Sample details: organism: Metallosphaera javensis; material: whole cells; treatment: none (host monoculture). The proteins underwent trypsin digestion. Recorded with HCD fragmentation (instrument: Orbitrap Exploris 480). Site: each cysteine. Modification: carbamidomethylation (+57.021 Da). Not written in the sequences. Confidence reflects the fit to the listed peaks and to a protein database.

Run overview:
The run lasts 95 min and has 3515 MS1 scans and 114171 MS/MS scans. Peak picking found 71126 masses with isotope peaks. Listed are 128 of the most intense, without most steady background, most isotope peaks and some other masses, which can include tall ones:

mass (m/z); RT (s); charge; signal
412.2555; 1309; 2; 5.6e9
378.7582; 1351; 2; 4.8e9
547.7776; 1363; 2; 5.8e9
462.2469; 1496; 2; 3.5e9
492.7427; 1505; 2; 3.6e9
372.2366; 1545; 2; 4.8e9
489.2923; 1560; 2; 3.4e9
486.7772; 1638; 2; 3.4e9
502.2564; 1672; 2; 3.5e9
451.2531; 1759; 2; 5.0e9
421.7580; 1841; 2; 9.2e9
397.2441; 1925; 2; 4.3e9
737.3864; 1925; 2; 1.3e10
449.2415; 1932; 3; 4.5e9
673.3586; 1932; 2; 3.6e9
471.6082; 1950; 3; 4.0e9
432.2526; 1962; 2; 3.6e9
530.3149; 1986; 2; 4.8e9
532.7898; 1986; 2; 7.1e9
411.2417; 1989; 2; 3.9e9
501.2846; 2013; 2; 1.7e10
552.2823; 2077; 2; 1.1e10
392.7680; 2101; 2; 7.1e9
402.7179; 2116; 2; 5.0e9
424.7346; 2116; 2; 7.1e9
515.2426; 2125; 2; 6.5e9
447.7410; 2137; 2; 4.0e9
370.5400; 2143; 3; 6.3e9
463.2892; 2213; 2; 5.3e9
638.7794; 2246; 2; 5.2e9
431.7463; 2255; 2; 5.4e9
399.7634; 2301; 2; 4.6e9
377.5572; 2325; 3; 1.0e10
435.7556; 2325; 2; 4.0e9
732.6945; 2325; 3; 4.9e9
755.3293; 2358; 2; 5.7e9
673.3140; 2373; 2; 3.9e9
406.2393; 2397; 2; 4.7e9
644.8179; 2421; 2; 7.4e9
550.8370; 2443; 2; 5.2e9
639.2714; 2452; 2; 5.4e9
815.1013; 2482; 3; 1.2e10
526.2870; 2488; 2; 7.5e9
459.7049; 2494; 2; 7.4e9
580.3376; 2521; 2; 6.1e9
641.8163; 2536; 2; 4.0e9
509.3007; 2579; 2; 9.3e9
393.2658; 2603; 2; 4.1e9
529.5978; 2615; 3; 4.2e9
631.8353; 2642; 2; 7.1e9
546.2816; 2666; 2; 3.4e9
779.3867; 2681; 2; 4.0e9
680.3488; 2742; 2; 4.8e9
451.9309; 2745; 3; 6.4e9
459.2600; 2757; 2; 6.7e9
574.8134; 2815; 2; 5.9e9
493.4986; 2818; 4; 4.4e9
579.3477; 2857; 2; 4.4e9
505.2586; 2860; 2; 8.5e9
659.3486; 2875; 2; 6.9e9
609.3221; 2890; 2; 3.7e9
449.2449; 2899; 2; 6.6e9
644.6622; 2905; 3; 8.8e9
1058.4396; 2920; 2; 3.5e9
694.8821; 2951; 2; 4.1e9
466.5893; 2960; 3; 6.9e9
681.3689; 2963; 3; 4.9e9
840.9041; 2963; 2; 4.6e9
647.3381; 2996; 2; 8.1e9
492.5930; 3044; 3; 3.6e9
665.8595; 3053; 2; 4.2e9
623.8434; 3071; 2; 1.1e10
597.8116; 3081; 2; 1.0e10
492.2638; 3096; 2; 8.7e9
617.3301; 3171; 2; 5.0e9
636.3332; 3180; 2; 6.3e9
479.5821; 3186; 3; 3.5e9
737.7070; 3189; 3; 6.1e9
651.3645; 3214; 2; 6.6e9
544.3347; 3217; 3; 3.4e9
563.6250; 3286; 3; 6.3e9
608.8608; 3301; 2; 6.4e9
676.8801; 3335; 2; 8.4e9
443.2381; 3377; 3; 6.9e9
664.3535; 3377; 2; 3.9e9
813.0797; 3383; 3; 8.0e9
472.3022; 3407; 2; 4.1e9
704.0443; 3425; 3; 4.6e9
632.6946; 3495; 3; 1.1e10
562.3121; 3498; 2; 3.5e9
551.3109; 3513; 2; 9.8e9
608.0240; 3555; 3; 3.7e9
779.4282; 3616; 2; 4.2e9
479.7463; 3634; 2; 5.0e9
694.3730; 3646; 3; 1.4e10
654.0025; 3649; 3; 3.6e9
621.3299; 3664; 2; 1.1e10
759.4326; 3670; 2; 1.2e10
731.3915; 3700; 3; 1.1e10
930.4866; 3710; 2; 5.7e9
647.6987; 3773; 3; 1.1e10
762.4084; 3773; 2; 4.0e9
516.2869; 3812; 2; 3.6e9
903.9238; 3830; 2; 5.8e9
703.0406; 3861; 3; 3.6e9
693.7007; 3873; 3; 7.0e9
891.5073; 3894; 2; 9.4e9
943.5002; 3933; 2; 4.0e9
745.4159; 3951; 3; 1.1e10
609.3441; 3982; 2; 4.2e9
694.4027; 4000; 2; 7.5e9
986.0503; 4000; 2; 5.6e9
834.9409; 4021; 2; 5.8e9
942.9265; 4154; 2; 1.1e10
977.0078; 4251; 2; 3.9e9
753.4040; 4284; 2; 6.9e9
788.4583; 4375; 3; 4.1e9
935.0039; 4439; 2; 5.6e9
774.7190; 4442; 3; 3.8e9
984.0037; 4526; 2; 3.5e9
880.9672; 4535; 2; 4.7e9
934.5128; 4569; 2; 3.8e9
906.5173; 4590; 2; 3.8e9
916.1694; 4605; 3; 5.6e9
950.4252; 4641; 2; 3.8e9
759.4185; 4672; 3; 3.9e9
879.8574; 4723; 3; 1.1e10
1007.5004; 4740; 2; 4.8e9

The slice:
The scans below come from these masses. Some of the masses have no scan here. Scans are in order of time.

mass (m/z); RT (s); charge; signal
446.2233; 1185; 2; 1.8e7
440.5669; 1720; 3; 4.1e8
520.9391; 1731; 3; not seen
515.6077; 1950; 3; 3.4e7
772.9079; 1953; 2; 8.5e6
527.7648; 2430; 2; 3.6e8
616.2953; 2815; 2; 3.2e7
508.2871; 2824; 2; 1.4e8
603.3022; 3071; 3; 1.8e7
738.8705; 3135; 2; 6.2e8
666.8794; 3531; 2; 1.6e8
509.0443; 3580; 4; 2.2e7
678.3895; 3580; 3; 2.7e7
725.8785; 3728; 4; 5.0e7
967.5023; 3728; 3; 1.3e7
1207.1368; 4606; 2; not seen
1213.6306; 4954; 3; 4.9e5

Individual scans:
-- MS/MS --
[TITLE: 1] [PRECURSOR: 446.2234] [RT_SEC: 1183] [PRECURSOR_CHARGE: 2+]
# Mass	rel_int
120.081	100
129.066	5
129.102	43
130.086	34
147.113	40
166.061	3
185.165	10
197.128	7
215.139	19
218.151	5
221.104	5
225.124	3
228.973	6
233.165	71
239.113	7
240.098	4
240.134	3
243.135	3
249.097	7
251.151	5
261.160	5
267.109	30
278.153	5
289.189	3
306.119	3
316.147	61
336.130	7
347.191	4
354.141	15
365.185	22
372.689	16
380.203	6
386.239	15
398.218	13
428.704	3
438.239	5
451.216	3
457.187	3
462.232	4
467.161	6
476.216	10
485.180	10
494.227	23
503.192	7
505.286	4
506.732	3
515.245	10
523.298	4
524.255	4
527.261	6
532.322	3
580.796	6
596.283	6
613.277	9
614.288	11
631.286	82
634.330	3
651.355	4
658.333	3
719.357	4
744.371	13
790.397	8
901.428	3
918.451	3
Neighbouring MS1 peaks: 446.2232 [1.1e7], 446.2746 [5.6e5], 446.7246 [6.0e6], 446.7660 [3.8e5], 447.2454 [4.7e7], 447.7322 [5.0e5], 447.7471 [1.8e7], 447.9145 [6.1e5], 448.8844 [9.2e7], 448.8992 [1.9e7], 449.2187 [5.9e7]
Interpretation: FIHESMK
Posterior probability: 99%
Labelled peaks:
mz,ion
147.113,y1 +K
278.153,y2 +M
365.185,y3 +S
494.227,y4 +E
631.286,y5 +H
316.147,y5++
744.371,y6 +I
372.689,y6++
261.160,b2 +FI
398.218,b3 +H
527.261,b4 +E
614.288,b5 +S
129.102,y1-H2O
130.086,y1-NH3
476.216,y4-H2O
613.277,y5-H2O
596.283,b5-H2O
233.165,a2
239.113,internal HE-CO
249.097,internal HE-H2O
251.151,internal IH
267.109,internal HE
336.130,internal HES-H2O
354.141,internal HES
485.180,internal HESM
120.081,imm. F

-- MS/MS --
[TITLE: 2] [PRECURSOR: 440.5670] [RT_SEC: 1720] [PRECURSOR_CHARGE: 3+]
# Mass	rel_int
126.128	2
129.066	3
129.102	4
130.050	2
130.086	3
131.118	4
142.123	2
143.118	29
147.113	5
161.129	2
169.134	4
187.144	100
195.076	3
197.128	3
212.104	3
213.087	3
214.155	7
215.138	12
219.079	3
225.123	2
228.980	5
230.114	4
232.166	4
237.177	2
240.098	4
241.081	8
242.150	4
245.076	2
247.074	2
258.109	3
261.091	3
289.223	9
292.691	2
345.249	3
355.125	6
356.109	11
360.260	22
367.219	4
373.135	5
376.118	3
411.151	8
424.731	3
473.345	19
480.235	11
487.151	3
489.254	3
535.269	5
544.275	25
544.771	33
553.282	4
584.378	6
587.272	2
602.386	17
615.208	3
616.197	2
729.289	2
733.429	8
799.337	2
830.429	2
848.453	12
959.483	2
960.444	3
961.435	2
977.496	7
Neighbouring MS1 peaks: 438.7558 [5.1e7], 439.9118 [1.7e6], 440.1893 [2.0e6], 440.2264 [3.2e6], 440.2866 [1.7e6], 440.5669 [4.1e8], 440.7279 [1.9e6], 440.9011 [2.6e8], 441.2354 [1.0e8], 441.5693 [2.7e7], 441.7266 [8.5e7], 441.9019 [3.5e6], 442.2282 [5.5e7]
Interpretation: unassigned

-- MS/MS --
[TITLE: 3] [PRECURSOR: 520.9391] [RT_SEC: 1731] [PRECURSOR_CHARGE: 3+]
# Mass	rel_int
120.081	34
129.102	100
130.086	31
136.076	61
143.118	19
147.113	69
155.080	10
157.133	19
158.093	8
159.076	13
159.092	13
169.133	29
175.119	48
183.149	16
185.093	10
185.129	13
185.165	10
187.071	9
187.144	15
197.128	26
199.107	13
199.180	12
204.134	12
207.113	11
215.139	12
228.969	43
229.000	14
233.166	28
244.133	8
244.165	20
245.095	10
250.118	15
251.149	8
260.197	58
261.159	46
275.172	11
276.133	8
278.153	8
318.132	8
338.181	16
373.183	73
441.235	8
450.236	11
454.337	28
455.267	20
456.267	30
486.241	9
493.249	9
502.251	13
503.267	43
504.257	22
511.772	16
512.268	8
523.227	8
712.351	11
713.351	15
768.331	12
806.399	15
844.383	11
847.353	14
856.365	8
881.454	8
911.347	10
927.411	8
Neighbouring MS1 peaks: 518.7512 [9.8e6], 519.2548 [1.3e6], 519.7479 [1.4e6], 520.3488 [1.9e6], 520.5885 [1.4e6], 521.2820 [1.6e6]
Interpretation: KILVPVDGSENSM[+15.9949]R
Posterior probability: 90%
Labelled peaks:
mz,ion
175.119,y1 +R
523.227,y4 +NSM[+15.9949]
911.347,y8
454.337,b4
455.267,b9++
158.093,y1-NH3
847.353,y8-CH4SO
169.133,b3-H2O++

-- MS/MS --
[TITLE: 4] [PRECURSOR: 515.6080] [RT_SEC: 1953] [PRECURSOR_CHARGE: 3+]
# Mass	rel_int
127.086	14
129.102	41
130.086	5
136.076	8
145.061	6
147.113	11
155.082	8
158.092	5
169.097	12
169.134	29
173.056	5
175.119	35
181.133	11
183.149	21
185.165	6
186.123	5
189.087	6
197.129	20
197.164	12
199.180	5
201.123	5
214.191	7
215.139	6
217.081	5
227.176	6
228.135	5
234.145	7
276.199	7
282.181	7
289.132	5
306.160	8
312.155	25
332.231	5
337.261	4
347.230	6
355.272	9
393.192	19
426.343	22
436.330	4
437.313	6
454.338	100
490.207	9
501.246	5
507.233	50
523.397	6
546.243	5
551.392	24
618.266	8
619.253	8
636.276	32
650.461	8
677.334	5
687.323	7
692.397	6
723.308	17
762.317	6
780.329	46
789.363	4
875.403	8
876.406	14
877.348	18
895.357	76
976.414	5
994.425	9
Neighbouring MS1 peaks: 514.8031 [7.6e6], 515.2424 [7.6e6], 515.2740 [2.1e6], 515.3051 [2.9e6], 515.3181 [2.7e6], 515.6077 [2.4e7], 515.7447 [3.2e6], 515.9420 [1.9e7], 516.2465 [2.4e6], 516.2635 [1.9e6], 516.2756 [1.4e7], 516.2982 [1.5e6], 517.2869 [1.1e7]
Relative to scan 3, this peptide measures about 15.99 Da lighter. Recurring here: scan 3's b4 and y1. Shifted by that mass: that scan's y4 to 507.233, y8 to 895.357.
Interpretation: KILVPVDGSENSMR
Posterior probability: 99%
Labelled peaks:
mz,ion
175.119,y1 +R
306.160,y2 +M
393.192,y3 +S
507.233,y4 +N
636.276,y5 +E
723.308,y6 +S
780.329,y7 +G
895.357,y8 +D
994.425,y9 +V
546.243,y10++ +P
355.272,b3 +KIL
454.338,b4 +V
551.392,b5 +P
276.199,b5++
650.461,b6 +V
158.092,y1-NH3
289.132,y2-NH3
490.207,y4-NH3
618.266,y5-H2O
619.253,y5-NH3
762.317,y7-H2O
877.348,y8-H2O
976.414,y9-H2O
337.261,b3-H2O
169.134,b3-H2O++
436.330,b4-H2O
437.313,b4-NH3
677.334,b13-NH3++
214.191,a2
426.343,a4
523.397,a5
145.061,internal GS
173.056,internal DG
189.087,internal SE-CO
197.129,internal VP
199.180,internal IL-CO
217.081,internal SE
227.176,internal IL
312.155,internal PVD

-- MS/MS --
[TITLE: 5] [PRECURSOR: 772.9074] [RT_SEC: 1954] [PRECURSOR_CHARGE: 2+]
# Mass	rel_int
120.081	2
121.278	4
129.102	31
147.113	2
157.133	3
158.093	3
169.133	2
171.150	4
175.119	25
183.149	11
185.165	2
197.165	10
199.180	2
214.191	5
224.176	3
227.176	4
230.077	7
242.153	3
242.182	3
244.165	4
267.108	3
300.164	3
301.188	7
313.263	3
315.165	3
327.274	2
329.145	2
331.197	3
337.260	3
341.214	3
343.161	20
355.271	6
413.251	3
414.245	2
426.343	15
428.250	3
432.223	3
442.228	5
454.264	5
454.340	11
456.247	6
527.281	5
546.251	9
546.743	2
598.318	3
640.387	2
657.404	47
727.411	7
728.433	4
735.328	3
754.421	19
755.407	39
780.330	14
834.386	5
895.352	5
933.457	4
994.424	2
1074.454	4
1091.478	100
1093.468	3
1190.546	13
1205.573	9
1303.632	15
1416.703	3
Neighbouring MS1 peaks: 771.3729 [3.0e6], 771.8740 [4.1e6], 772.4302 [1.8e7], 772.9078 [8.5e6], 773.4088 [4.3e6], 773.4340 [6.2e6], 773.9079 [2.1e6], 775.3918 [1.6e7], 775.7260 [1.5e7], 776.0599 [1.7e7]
The same neutral mass as scan 4, at another charge and at about the same time. Shared peaks include that scan's b3, b4, y1, y7, y8 and y9.
Interpretation: KILVPVDGSENSMR
Posterior probability: 99%
Labelled peaks:
mz,ion
175.119,y1 +R
780.330,y7
895.352,y8 +D
994.424,y9 +V
1091.478,y10 +P
1190.546,y11 +V
1303.632,y12 +L
1416.703,y13 +I
355.271,b3 +KIL
454.340,b4 +V
158.093,y1-NH3
1074.454,y10-NH3
224.176,b2-H2O
337.260,b3-H2O
214.191,a2
327.274,a3
426.343,a4
199.180,internal IL-CO
227.176,internal IL

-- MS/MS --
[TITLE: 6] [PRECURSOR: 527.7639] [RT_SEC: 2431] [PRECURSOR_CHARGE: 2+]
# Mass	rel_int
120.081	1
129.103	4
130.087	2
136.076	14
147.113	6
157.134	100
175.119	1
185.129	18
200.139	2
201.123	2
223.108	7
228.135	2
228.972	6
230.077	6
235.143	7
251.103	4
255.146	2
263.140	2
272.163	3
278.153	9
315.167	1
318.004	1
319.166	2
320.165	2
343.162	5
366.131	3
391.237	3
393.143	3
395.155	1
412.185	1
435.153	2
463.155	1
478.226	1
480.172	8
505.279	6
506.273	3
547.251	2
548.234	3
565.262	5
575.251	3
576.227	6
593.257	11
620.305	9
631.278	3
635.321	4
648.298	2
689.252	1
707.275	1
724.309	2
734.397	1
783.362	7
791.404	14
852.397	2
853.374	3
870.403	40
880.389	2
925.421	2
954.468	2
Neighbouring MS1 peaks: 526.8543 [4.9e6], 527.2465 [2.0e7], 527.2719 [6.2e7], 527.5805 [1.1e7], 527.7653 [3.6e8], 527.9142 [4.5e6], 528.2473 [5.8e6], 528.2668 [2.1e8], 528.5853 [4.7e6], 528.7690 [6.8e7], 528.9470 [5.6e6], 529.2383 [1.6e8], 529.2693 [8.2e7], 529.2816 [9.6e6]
Interpretation: AISYDNLMK
Posterior probability: 99%
Labelled peaks:
mz,ion
147.113,y1 +K
278.153,y2 +M
391.237,y3 +L
505.279,y4 +N
620.305,y5 +D
783.362,y6 +Y
870.403,y7 +S
185.129,b2 +AI
272.163,b3 +S
129.103,y1-H2O
130.087,y1-NH3
852.397,y7-H2O
853.374,y7-NH3
157.134,a2
200.139,internal NL-CO
201.123,internal IS
223.108,internal SY-CO
228.135,internal NL
230.077,internal DN
251.103,internal SY
343.162,internal DNL
366.131,internal SYD
393.143,internal YDN
480.172,internal SYDN
136.076,imm. Y

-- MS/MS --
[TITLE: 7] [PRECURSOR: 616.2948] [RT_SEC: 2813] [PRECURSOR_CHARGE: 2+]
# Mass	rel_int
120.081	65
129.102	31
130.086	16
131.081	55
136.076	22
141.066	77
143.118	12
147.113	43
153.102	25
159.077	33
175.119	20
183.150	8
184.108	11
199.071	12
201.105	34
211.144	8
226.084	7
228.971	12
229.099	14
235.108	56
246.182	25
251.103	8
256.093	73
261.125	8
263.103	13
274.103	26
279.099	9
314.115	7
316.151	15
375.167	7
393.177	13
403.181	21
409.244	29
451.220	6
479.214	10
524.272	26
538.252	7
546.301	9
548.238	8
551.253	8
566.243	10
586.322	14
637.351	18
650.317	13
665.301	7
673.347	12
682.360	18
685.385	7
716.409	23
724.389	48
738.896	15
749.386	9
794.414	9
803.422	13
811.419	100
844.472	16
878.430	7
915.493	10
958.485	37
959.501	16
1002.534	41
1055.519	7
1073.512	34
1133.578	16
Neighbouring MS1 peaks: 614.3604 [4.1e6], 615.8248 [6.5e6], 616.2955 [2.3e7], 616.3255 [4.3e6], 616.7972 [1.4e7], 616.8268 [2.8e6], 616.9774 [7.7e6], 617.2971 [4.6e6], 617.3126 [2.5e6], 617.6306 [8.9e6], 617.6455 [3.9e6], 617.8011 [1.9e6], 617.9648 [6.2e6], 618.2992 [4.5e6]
Interpretation: GTDFSSLDYVK
Posterior probability: 99%
Labelled peaks:
mz,ion
147.113,y1 +K
246.182,y2 +V
409.244,y3 +Y
524.272,y4 +D
637.351,y5 +L
724.389,y6 +S
811.419,y7 +S
958.485,y8 +F
1073.512,y9 +D
159.077,b2 +GT
274.103,b3 +D
129.102,y1-H2O
130.086,y1-NH3
141.066,b2-H2O
256.093,b3-H2O
131.081,a2
235.108,internal FS
251.103,internal DY-CO
263.103,internal DF
279.099,internal DY
316.151,internal SLD
403.181,internal SSLD
479.214,internal SLDY
120.081,imm. F
136.076,imm. Y

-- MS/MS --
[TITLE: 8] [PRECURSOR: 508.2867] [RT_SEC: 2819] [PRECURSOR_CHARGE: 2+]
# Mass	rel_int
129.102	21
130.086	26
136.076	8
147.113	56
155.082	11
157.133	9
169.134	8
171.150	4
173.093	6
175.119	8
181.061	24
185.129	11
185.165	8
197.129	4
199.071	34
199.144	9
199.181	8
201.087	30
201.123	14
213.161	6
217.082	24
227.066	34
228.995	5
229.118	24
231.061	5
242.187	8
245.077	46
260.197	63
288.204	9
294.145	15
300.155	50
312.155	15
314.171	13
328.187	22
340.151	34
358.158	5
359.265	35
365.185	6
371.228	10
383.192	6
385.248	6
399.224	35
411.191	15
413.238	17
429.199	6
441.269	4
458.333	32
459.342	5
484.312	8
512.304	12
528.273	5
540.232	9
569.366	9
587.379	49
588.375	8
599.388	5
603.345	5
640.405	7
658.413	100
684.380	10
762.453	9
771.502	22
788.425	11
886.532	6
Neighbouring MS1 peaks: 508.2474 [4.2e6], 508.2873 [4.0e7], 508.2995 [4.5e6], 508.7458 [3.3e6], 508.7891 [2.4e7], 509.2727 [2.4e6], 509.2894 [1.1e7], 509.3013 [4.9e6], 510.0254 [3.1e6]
Interpretation: EDLAEVVIK
Posterior probability: 99%
Labelled peaks:
mz,ion
147.113,y1 +K
260.197,y2 +I
359.265,y3 +V
458.333,y4 +V
587.379,y5 +E
658.413,y6 +A
771.502,y7 +L
886.532,y8 +D
245.077,b2 +ED
358.158,b3 +L
429.199,b4 +A
129.102,y1-H2O
130.086,y1-NH3
242.187,y2-H2O
569.366,y5-H2O
640.405,y6-H2O
227.066,b2-H2O
340.151,b3-H2O
411.191,b4-H2O
540.232,b5-H2O
217.082,a2
157.133,internal LA-CO
171.150,internal VV-CO
173.093,internal AE-CO
185.129,internal LA
185.165,internal VI-CO
199.144,internal VV
201.087,internal AE
201.123,internal DL-CO
213.161,internal VI
229.118,internal DL
300.155,internal DLA
314.171,internal LAE
328.187,internal EVV
399.224,internal AEVV
413.238,internal LAEV
441.269,internal EVVI

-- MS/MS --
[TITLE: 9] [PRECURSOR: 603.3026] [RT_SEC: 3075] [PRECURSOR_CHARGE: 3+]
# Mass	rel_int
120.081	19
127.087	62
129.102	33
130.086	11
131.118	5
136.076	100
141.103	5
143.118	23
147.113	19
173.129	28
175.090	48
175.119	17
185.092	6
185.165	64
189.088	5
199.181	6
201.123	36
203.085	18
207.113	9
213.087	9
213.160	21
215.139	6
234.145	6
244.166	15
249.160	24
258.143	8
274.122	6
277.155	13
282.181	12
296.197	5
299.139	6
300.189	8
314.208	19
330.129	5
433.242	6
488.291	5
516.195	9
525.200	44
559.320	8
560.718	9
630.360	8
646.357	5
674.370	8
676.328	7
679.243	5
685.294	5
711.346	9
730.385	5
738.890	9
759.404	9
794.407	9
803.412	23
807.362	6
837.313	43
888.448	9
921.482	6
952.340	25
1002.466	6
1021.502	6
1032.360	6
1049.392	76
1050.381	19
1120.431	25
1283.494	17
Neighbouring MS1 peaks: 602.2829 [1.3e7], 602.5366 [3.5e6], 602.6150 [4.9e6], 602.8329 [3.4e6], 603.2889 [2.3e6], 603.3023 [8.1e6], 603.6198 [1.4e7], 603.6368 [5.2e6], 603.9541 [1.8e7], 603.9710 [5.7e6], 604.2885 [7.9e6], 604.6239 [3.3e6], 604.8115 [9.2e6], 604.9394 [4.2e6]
Interpretation: not identified

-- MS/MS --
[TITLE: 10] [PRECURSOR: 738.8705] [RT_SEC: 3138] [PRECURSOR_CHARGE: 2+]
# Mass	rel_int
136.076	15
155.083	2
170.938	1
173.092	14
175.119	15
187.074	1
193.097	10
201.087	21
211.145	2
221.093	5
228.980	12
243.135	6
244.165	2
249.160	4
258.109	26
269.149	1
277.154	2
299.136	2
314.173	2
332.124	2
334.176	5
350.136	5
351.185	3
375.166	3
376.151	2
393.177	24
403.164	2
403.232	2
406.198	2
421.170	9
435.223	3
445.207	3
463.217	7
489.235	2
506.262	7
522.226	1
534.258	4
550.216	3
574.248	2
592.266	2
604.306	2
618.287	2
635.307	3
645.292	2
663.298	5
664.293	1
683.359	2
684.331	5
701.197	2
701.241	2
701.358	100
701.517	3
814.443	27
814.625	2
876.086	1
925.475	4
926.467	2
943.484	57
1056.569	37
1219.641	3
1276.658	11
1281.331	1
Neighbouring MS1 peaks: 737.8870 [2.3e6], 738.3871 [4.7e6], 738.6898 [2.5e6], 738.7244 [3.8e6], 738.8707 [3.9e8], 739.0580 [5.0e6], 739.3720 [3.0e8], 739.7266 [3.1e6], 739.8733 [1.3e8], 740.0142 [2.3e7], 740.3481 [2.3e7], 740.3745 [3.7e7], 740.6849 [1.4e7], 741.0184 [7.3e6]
Interpretation: AEGYIEIPSNLDR
Posterior probability: 99%
Labelled peaks:
mz,ion
175.119,y1 +R
403.232,y3 +LD
604.306,y5 +SN
701.358,y6 +P
351.185,y6++
814.443,y7 +I
943.484,y8 +E
1056.569,y9 +I
1219.641,y10 +Y
1276.658,y11 +G
201.087,b2 +AE
258.109,b3 +G
421.170,b4 +Y
534.258,b5 +I
663.298,b6 +E
684.331,y6-NH3
925.475,y8-H2O
926.467,y8-NH3
403.164,b4-H2O
645.292,b6-H2O
173.092,a2
393.177,a4
506.262,a5
635.307,a6
187.074,internal EG
193.097,internal GY-CO
211.145,internal IP
221.093,internal GY
243.135,internal IE
249.160,internal YI-CO
277.154,internal YI
299.136,internal PSN
332.124,internal EGY-H2O
334.176,internal GYI
350.136,internal EGY
406.198,internal YIE
463.217,internal EGYI
136.076,imm. Y

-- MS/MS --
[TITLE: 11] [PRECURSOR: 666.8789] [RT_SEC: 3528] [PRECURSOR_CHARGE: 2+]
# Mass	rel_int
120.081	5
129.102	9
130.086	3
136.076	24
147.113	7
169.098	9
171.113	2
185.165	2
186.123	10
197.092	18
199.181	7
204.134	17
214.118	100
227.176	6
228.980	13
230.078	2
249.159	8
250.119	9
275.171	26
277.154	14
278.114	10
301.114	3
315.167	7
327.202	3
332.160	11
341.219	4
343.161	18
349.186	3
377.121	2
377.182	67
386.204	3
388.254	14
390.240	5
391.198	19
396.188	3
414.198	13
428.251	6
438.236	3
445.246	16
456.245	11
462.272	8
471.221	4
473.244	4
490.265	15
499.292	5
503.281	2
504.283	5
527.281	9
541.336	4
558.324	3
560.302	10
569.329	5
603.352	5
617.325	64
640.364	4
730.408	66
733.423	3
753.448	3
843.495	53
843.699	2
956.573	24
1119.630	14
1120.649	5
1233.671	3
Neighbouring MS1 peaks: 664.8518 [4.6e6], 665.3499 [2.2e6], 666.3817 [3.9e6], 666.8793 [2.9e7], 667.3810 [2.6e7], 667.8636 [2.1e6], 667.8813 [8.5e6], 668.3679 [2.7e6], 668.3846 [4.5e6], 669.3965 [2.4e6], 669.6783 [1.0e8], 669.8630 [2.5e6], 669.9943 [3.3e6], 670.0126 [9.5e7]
Interpretation: VNYLIIGGDIAGK
Posterior probability: 99%
Labelled peaks:
mz,ion
147.113,y1 +K
204.134,y2 +G
275.171,y3 +A
388.254,y4 +I
503.281,y5 +D
560.302,y6 +G
617.325,y7 +G
730.408,y8 +I
843.495,y9 +I
956.573,y10 +L
1119.630,y11 +Y
1233.671,y12 +N
214.118,b2 +VN
377.182,b3 +Y
490.265,b4 +L
603.352,b5 +I
129.102,y1-H2O
130.086,y1-NH3
197.092,b2-NH3
473.244,b4-NH3
186.123,a2
349.186,a3
462.272,a4
171.113,internal IG
199.181,internal LI-CO
227.176,internal LI
230.078,internal GGD
249.159,internal YL-CO
250.119,internal NY-CO
277.154,internal YL
278.114,internal NY
341.219,internal IIGG
343.161,internal IGGD
390.240,internal YLI
391.198,internal NYL
504.283,internal NYLI
136.076,imm. Y

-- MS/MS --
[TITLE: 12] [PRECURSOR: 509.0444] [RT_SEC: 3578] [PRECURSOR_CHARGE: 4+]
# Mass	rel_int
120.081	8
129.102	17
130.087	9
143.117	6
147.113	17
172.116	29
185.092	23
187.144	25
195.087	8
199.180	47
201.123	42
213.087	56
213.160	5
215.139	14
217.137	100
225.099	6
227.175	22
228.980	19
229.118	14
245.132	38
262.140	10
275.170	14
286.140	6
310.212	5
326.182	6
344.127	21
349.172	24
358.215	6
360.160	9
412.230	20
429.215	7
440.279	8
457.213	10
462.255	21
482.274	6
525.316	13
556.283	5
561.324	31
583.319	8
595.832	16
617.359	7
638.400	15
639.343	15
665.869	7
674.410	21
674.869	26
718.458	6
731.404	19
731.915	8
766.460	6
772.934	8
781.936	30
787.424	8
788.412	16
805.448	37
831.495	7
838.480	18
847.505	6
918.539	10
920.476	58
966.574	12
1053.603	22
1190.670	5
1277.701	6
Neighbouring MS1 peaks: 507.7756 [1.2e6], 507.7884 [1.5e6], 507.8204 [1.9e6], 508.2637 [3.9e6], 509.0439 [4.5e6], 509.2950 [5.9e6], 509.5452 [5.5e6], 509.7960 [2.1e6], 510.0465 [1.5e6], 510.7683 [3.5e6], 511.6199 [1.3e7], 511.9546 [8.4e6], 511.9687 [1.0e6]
Interpretation: MLLLTLASHSSLQILHGAK
Posterior probability: 99%
Labelled peaks:
mz,ion
147.113,y1 +K
275.170,y3 +GA
412.230,y4 +H
525.316,y5 +L
638.400,y6 +I
766.460,y7 +Q
440.279,y8++ +L
966.574,y9 +S
1053.603,y10 +S
1190.670,y11 +H
595.832,y11++
1277.701,y12 +S
639.343,y12++
674.869,y13++ +A
731.404,y14++ +L
781.936,y15++ +T
838.480,y16++ +L
245.132,b2 +ML
358.215,b3 +L
129.102,y1-H2O
130.087,y1-NH3
201.123,y2-NH3
665.869,y13-H2O++
772.934,y15-H2O++
217.137,a2
187.144,internal LT-CO
195.087,internal HG
199.180,internal LL-CO
215.139,internal LT
225.099,internal SH
227.175,internal LL

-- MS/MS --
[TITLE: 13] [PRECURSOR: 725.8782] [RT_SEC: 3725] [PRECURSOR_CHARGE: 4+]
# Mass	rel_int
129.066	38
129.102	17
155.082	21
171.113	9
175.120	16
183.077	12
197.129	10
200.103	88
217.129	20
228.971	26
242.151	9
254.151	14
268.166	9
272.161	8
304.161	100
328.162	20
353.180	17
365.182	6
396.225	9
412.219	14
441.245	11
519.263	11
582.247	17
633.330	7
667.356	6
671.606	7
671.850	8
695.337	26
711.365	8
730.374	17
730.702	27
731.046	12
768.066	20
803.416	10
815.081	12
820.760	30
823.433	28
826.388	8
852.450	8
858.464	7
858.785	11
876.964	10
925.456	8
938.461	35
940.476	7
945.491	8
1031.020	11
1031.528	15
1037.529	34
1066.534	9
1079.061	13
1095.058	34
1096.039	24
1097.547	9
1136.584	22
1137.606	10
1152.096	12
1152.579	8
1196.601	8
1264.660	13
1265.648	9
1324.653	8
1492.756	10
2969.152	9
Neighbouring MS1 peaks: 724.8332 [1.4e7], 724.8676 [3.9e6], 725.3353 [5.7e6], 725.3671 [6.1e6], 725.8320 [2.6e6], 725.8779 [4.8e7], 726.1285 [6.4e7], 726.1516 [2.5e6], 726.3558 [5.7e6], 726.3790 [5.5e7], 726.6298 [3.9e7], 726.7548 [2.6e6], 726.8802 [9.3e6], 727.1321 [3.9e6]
Interpretation: GAAQLGTLGAGNHFLEVQVVDKIYDER
Posterior probability: 99%
Labelled peaks:
mz,ion
175.120,y1 +R
304.161,y2 +E
582.247,y4 +YD
695.337,y5 +I
823.433,y6 +K
412.219,y6++
938.461,y7 +D
1037.529,y8 +V
519.263,y8++
1136.584,y9 +V
1264.660,y10 +Q
1492.756,y12 +EV
803.416,y13++ +L
876.964,y14++ +F
945.491,y15++ +H
1031.020,y17++ +GN
1066.534,y18++ +A
711.365,y18+++
1095.058,y19++ +G
730.374,y19+++
768.066,y20+++ +L
820.760,y22+++ +GT
858.464,y23+++ +L
129.066,b2 +GA
200.103,b3 +A
328.162,b4 +Q
441.245,b5 +L
171.113,internal LG
242.151,internal QL
254.151,internal LGT-H2O
272.161,internal LGT
730.702,y19+++ M+1
1031.528,y17++ M+1

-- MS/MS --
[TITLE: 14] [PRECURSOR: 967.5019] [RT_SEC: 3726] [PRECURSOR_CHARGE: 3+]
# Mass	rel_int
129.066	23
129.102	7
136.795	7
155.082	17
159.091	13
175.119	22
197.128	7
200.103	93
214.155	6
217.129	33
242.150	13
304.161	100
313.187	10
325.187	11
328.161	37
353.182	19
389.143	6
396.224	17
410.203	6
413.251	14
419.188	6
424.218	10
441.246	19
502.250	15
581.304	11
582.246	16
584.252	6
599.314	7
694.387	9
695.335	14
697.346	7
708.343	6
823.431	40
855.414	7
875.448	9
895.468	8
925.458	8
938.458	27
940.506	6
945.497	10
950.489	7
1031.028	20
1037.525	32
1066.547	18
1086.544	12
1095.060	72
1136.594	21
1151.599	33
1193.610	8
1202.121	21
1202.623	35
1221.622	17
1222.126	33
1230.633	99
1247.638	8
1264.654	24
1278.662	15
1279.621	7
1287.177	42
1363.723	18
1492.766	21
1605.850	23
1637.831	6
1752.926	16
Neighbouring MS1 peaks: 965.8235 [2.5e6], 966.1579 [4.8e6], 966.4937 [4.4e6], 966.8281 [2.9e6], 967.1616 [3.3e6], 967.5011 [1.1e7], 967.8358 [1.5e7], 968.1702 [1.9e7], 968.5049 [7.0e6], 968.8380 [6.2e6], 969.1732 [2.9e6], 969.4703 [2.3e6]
The same neutral mass as scan 13, in a different charge state and at about the same time. Shared peaks include that scan's y8, y9, y10, y12, y15++, y17++, y18++ and y19++.
Interpretation: GAAQLGTLGAGNHFLEVQVVDKIYDER
Posterior probability: 99%
Labelled peaks:
mz,ion
175.119,y1 +R
304.161,y2 +E
419.188,y3 +D
582.246,y4 +Y
695.335,y5 +I
823.431,y6 +K
938.458,y7 +D
1037.525,y8 +V
1136.594,y9 +V
1264.654,y10 +Q
1363.723,y11 +V
1492.766,y12 +E
1605.850,y13 +L
1752.926,y14 +F
945.497,y15++ +H
1031.028,y17++ +GN
1066.547,y18++ +A
1095.060,y19++ +G
1151.599,y20++ +L
1202.121,y21++ +T
1230.633,y22++ +G
1287.177,y23++ +L
129.066,b2 +GA
200.103,b3 +A
328.161,b4 +Q
441.246,b5 +L
599.314,b7 +GT
1247.638,y10-NH3
1086.544,y19-NH3++
1193.610,y21-NH3++
1221.622,y22-H2O++
1222.126,y22-NH3++
1278.662,y23-NH3++
424.218,b5-NH3
581.304,b7-H2O
694.387,b8-H2O
413.251,a5
214.155,internal QL-CO
242.150,internal QL
313.187,internal AQL
1202.623,y21++ M+1

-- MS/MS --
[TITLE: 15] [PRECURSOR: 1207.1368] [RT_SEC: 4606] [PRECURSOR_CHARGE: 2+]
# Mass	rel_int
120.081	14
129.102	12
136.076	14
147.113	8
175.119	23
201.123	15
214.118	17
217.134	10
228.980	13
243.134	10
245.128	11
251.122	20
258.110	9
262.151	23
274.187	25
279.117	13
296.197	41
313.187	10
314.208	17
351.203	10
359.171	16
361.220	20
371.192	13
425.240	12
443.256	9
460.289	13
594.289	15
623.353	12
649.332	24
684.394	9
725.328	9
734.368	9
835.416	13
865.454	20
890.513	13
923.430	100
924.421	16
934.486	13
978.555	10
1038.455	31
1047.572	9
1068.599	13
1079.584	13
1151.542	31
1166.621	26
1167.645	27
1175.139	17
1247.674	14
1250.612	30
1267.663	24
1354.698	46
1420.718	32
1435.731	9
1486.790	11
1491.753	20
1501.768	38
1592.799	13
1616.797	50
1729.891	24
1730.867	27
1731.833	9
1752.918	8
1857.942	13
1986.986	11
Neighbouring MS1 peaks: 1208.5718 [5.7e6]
Interpretation: AGLESLLLDRFGFYEDVKVNK
Posterior probability: 70%
Labelled peaks:
mz,ion
147.113,y1 +K
1501.768,y12
1616.797,y13 +D
1729.891,y14 +L
865.454,y14++
371.192,b4
684.394,b7 +SLL
1068.599,b10 +LDR
129.102,y1-H2O
120.081,imm. F
136.076,imm. Y

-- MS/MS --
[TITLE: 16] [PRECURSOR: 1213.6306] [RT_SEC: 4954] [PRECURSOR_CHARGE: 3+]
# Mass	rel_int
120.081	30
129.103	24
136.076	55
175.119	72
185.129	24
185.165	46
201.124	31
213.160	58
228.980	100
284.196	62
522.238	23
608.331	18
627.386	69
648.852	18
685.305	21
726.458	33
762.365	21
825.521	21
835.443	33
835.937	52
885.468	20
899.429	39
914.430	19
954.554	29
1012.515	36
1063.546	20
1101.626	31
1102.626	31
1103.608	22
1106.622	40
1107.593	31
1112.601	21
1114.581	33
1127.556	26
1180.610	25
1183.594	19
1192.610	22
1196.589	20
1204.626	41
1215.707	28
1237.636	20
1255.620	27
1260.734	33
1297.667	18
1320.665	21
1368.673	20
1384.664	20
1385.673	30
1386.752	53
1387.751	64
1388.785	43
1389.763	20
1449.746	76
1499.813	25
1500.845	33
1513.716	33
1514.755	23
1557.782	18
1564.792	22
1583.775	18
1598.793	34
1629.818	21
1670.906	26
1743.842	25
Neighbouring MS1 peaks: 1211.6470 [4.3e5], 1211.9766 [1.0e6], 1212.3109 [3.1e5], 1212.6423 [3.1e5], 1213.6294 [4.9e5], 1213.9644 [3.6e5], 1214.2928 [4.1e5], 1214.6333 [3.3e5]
Interpretation: unassigned

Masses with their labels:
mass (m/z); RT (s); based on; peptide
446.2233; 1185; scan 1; FIHESMK
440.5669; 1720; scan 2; not assigned
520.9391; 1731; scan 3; KILVPVDGSENSM[+15.9949]R
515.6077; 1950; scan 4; KILVPVDGSENSMR
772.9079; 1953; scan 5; KILVPVDGSENSMR
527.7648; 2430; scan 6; AISYDNLMK
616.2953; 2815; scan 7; GTDFSSLDYVK
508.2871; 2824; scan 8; EDLAEVVIK
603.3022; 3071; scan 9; not assigned
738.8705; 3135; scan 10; AEGYIEIPSNLDR
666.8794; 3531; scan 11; VNYLIIGGDIAGK
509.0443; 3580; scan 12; MLLLTLASHSSLQILHGAK
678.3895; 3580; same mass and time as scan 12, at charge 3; MLLLTLASHSSLQILHGAK
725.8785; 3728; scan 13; GAAQLGTLGAGNHFLEVQVVDKIYDER
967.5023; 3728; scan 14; GAAQLGTLGAGNHFLEVQVVDKIYDER
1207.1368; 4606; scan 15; AGLESLLLDRFGFYEDVKVNK (uncertain)
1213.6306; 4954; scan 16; not assigned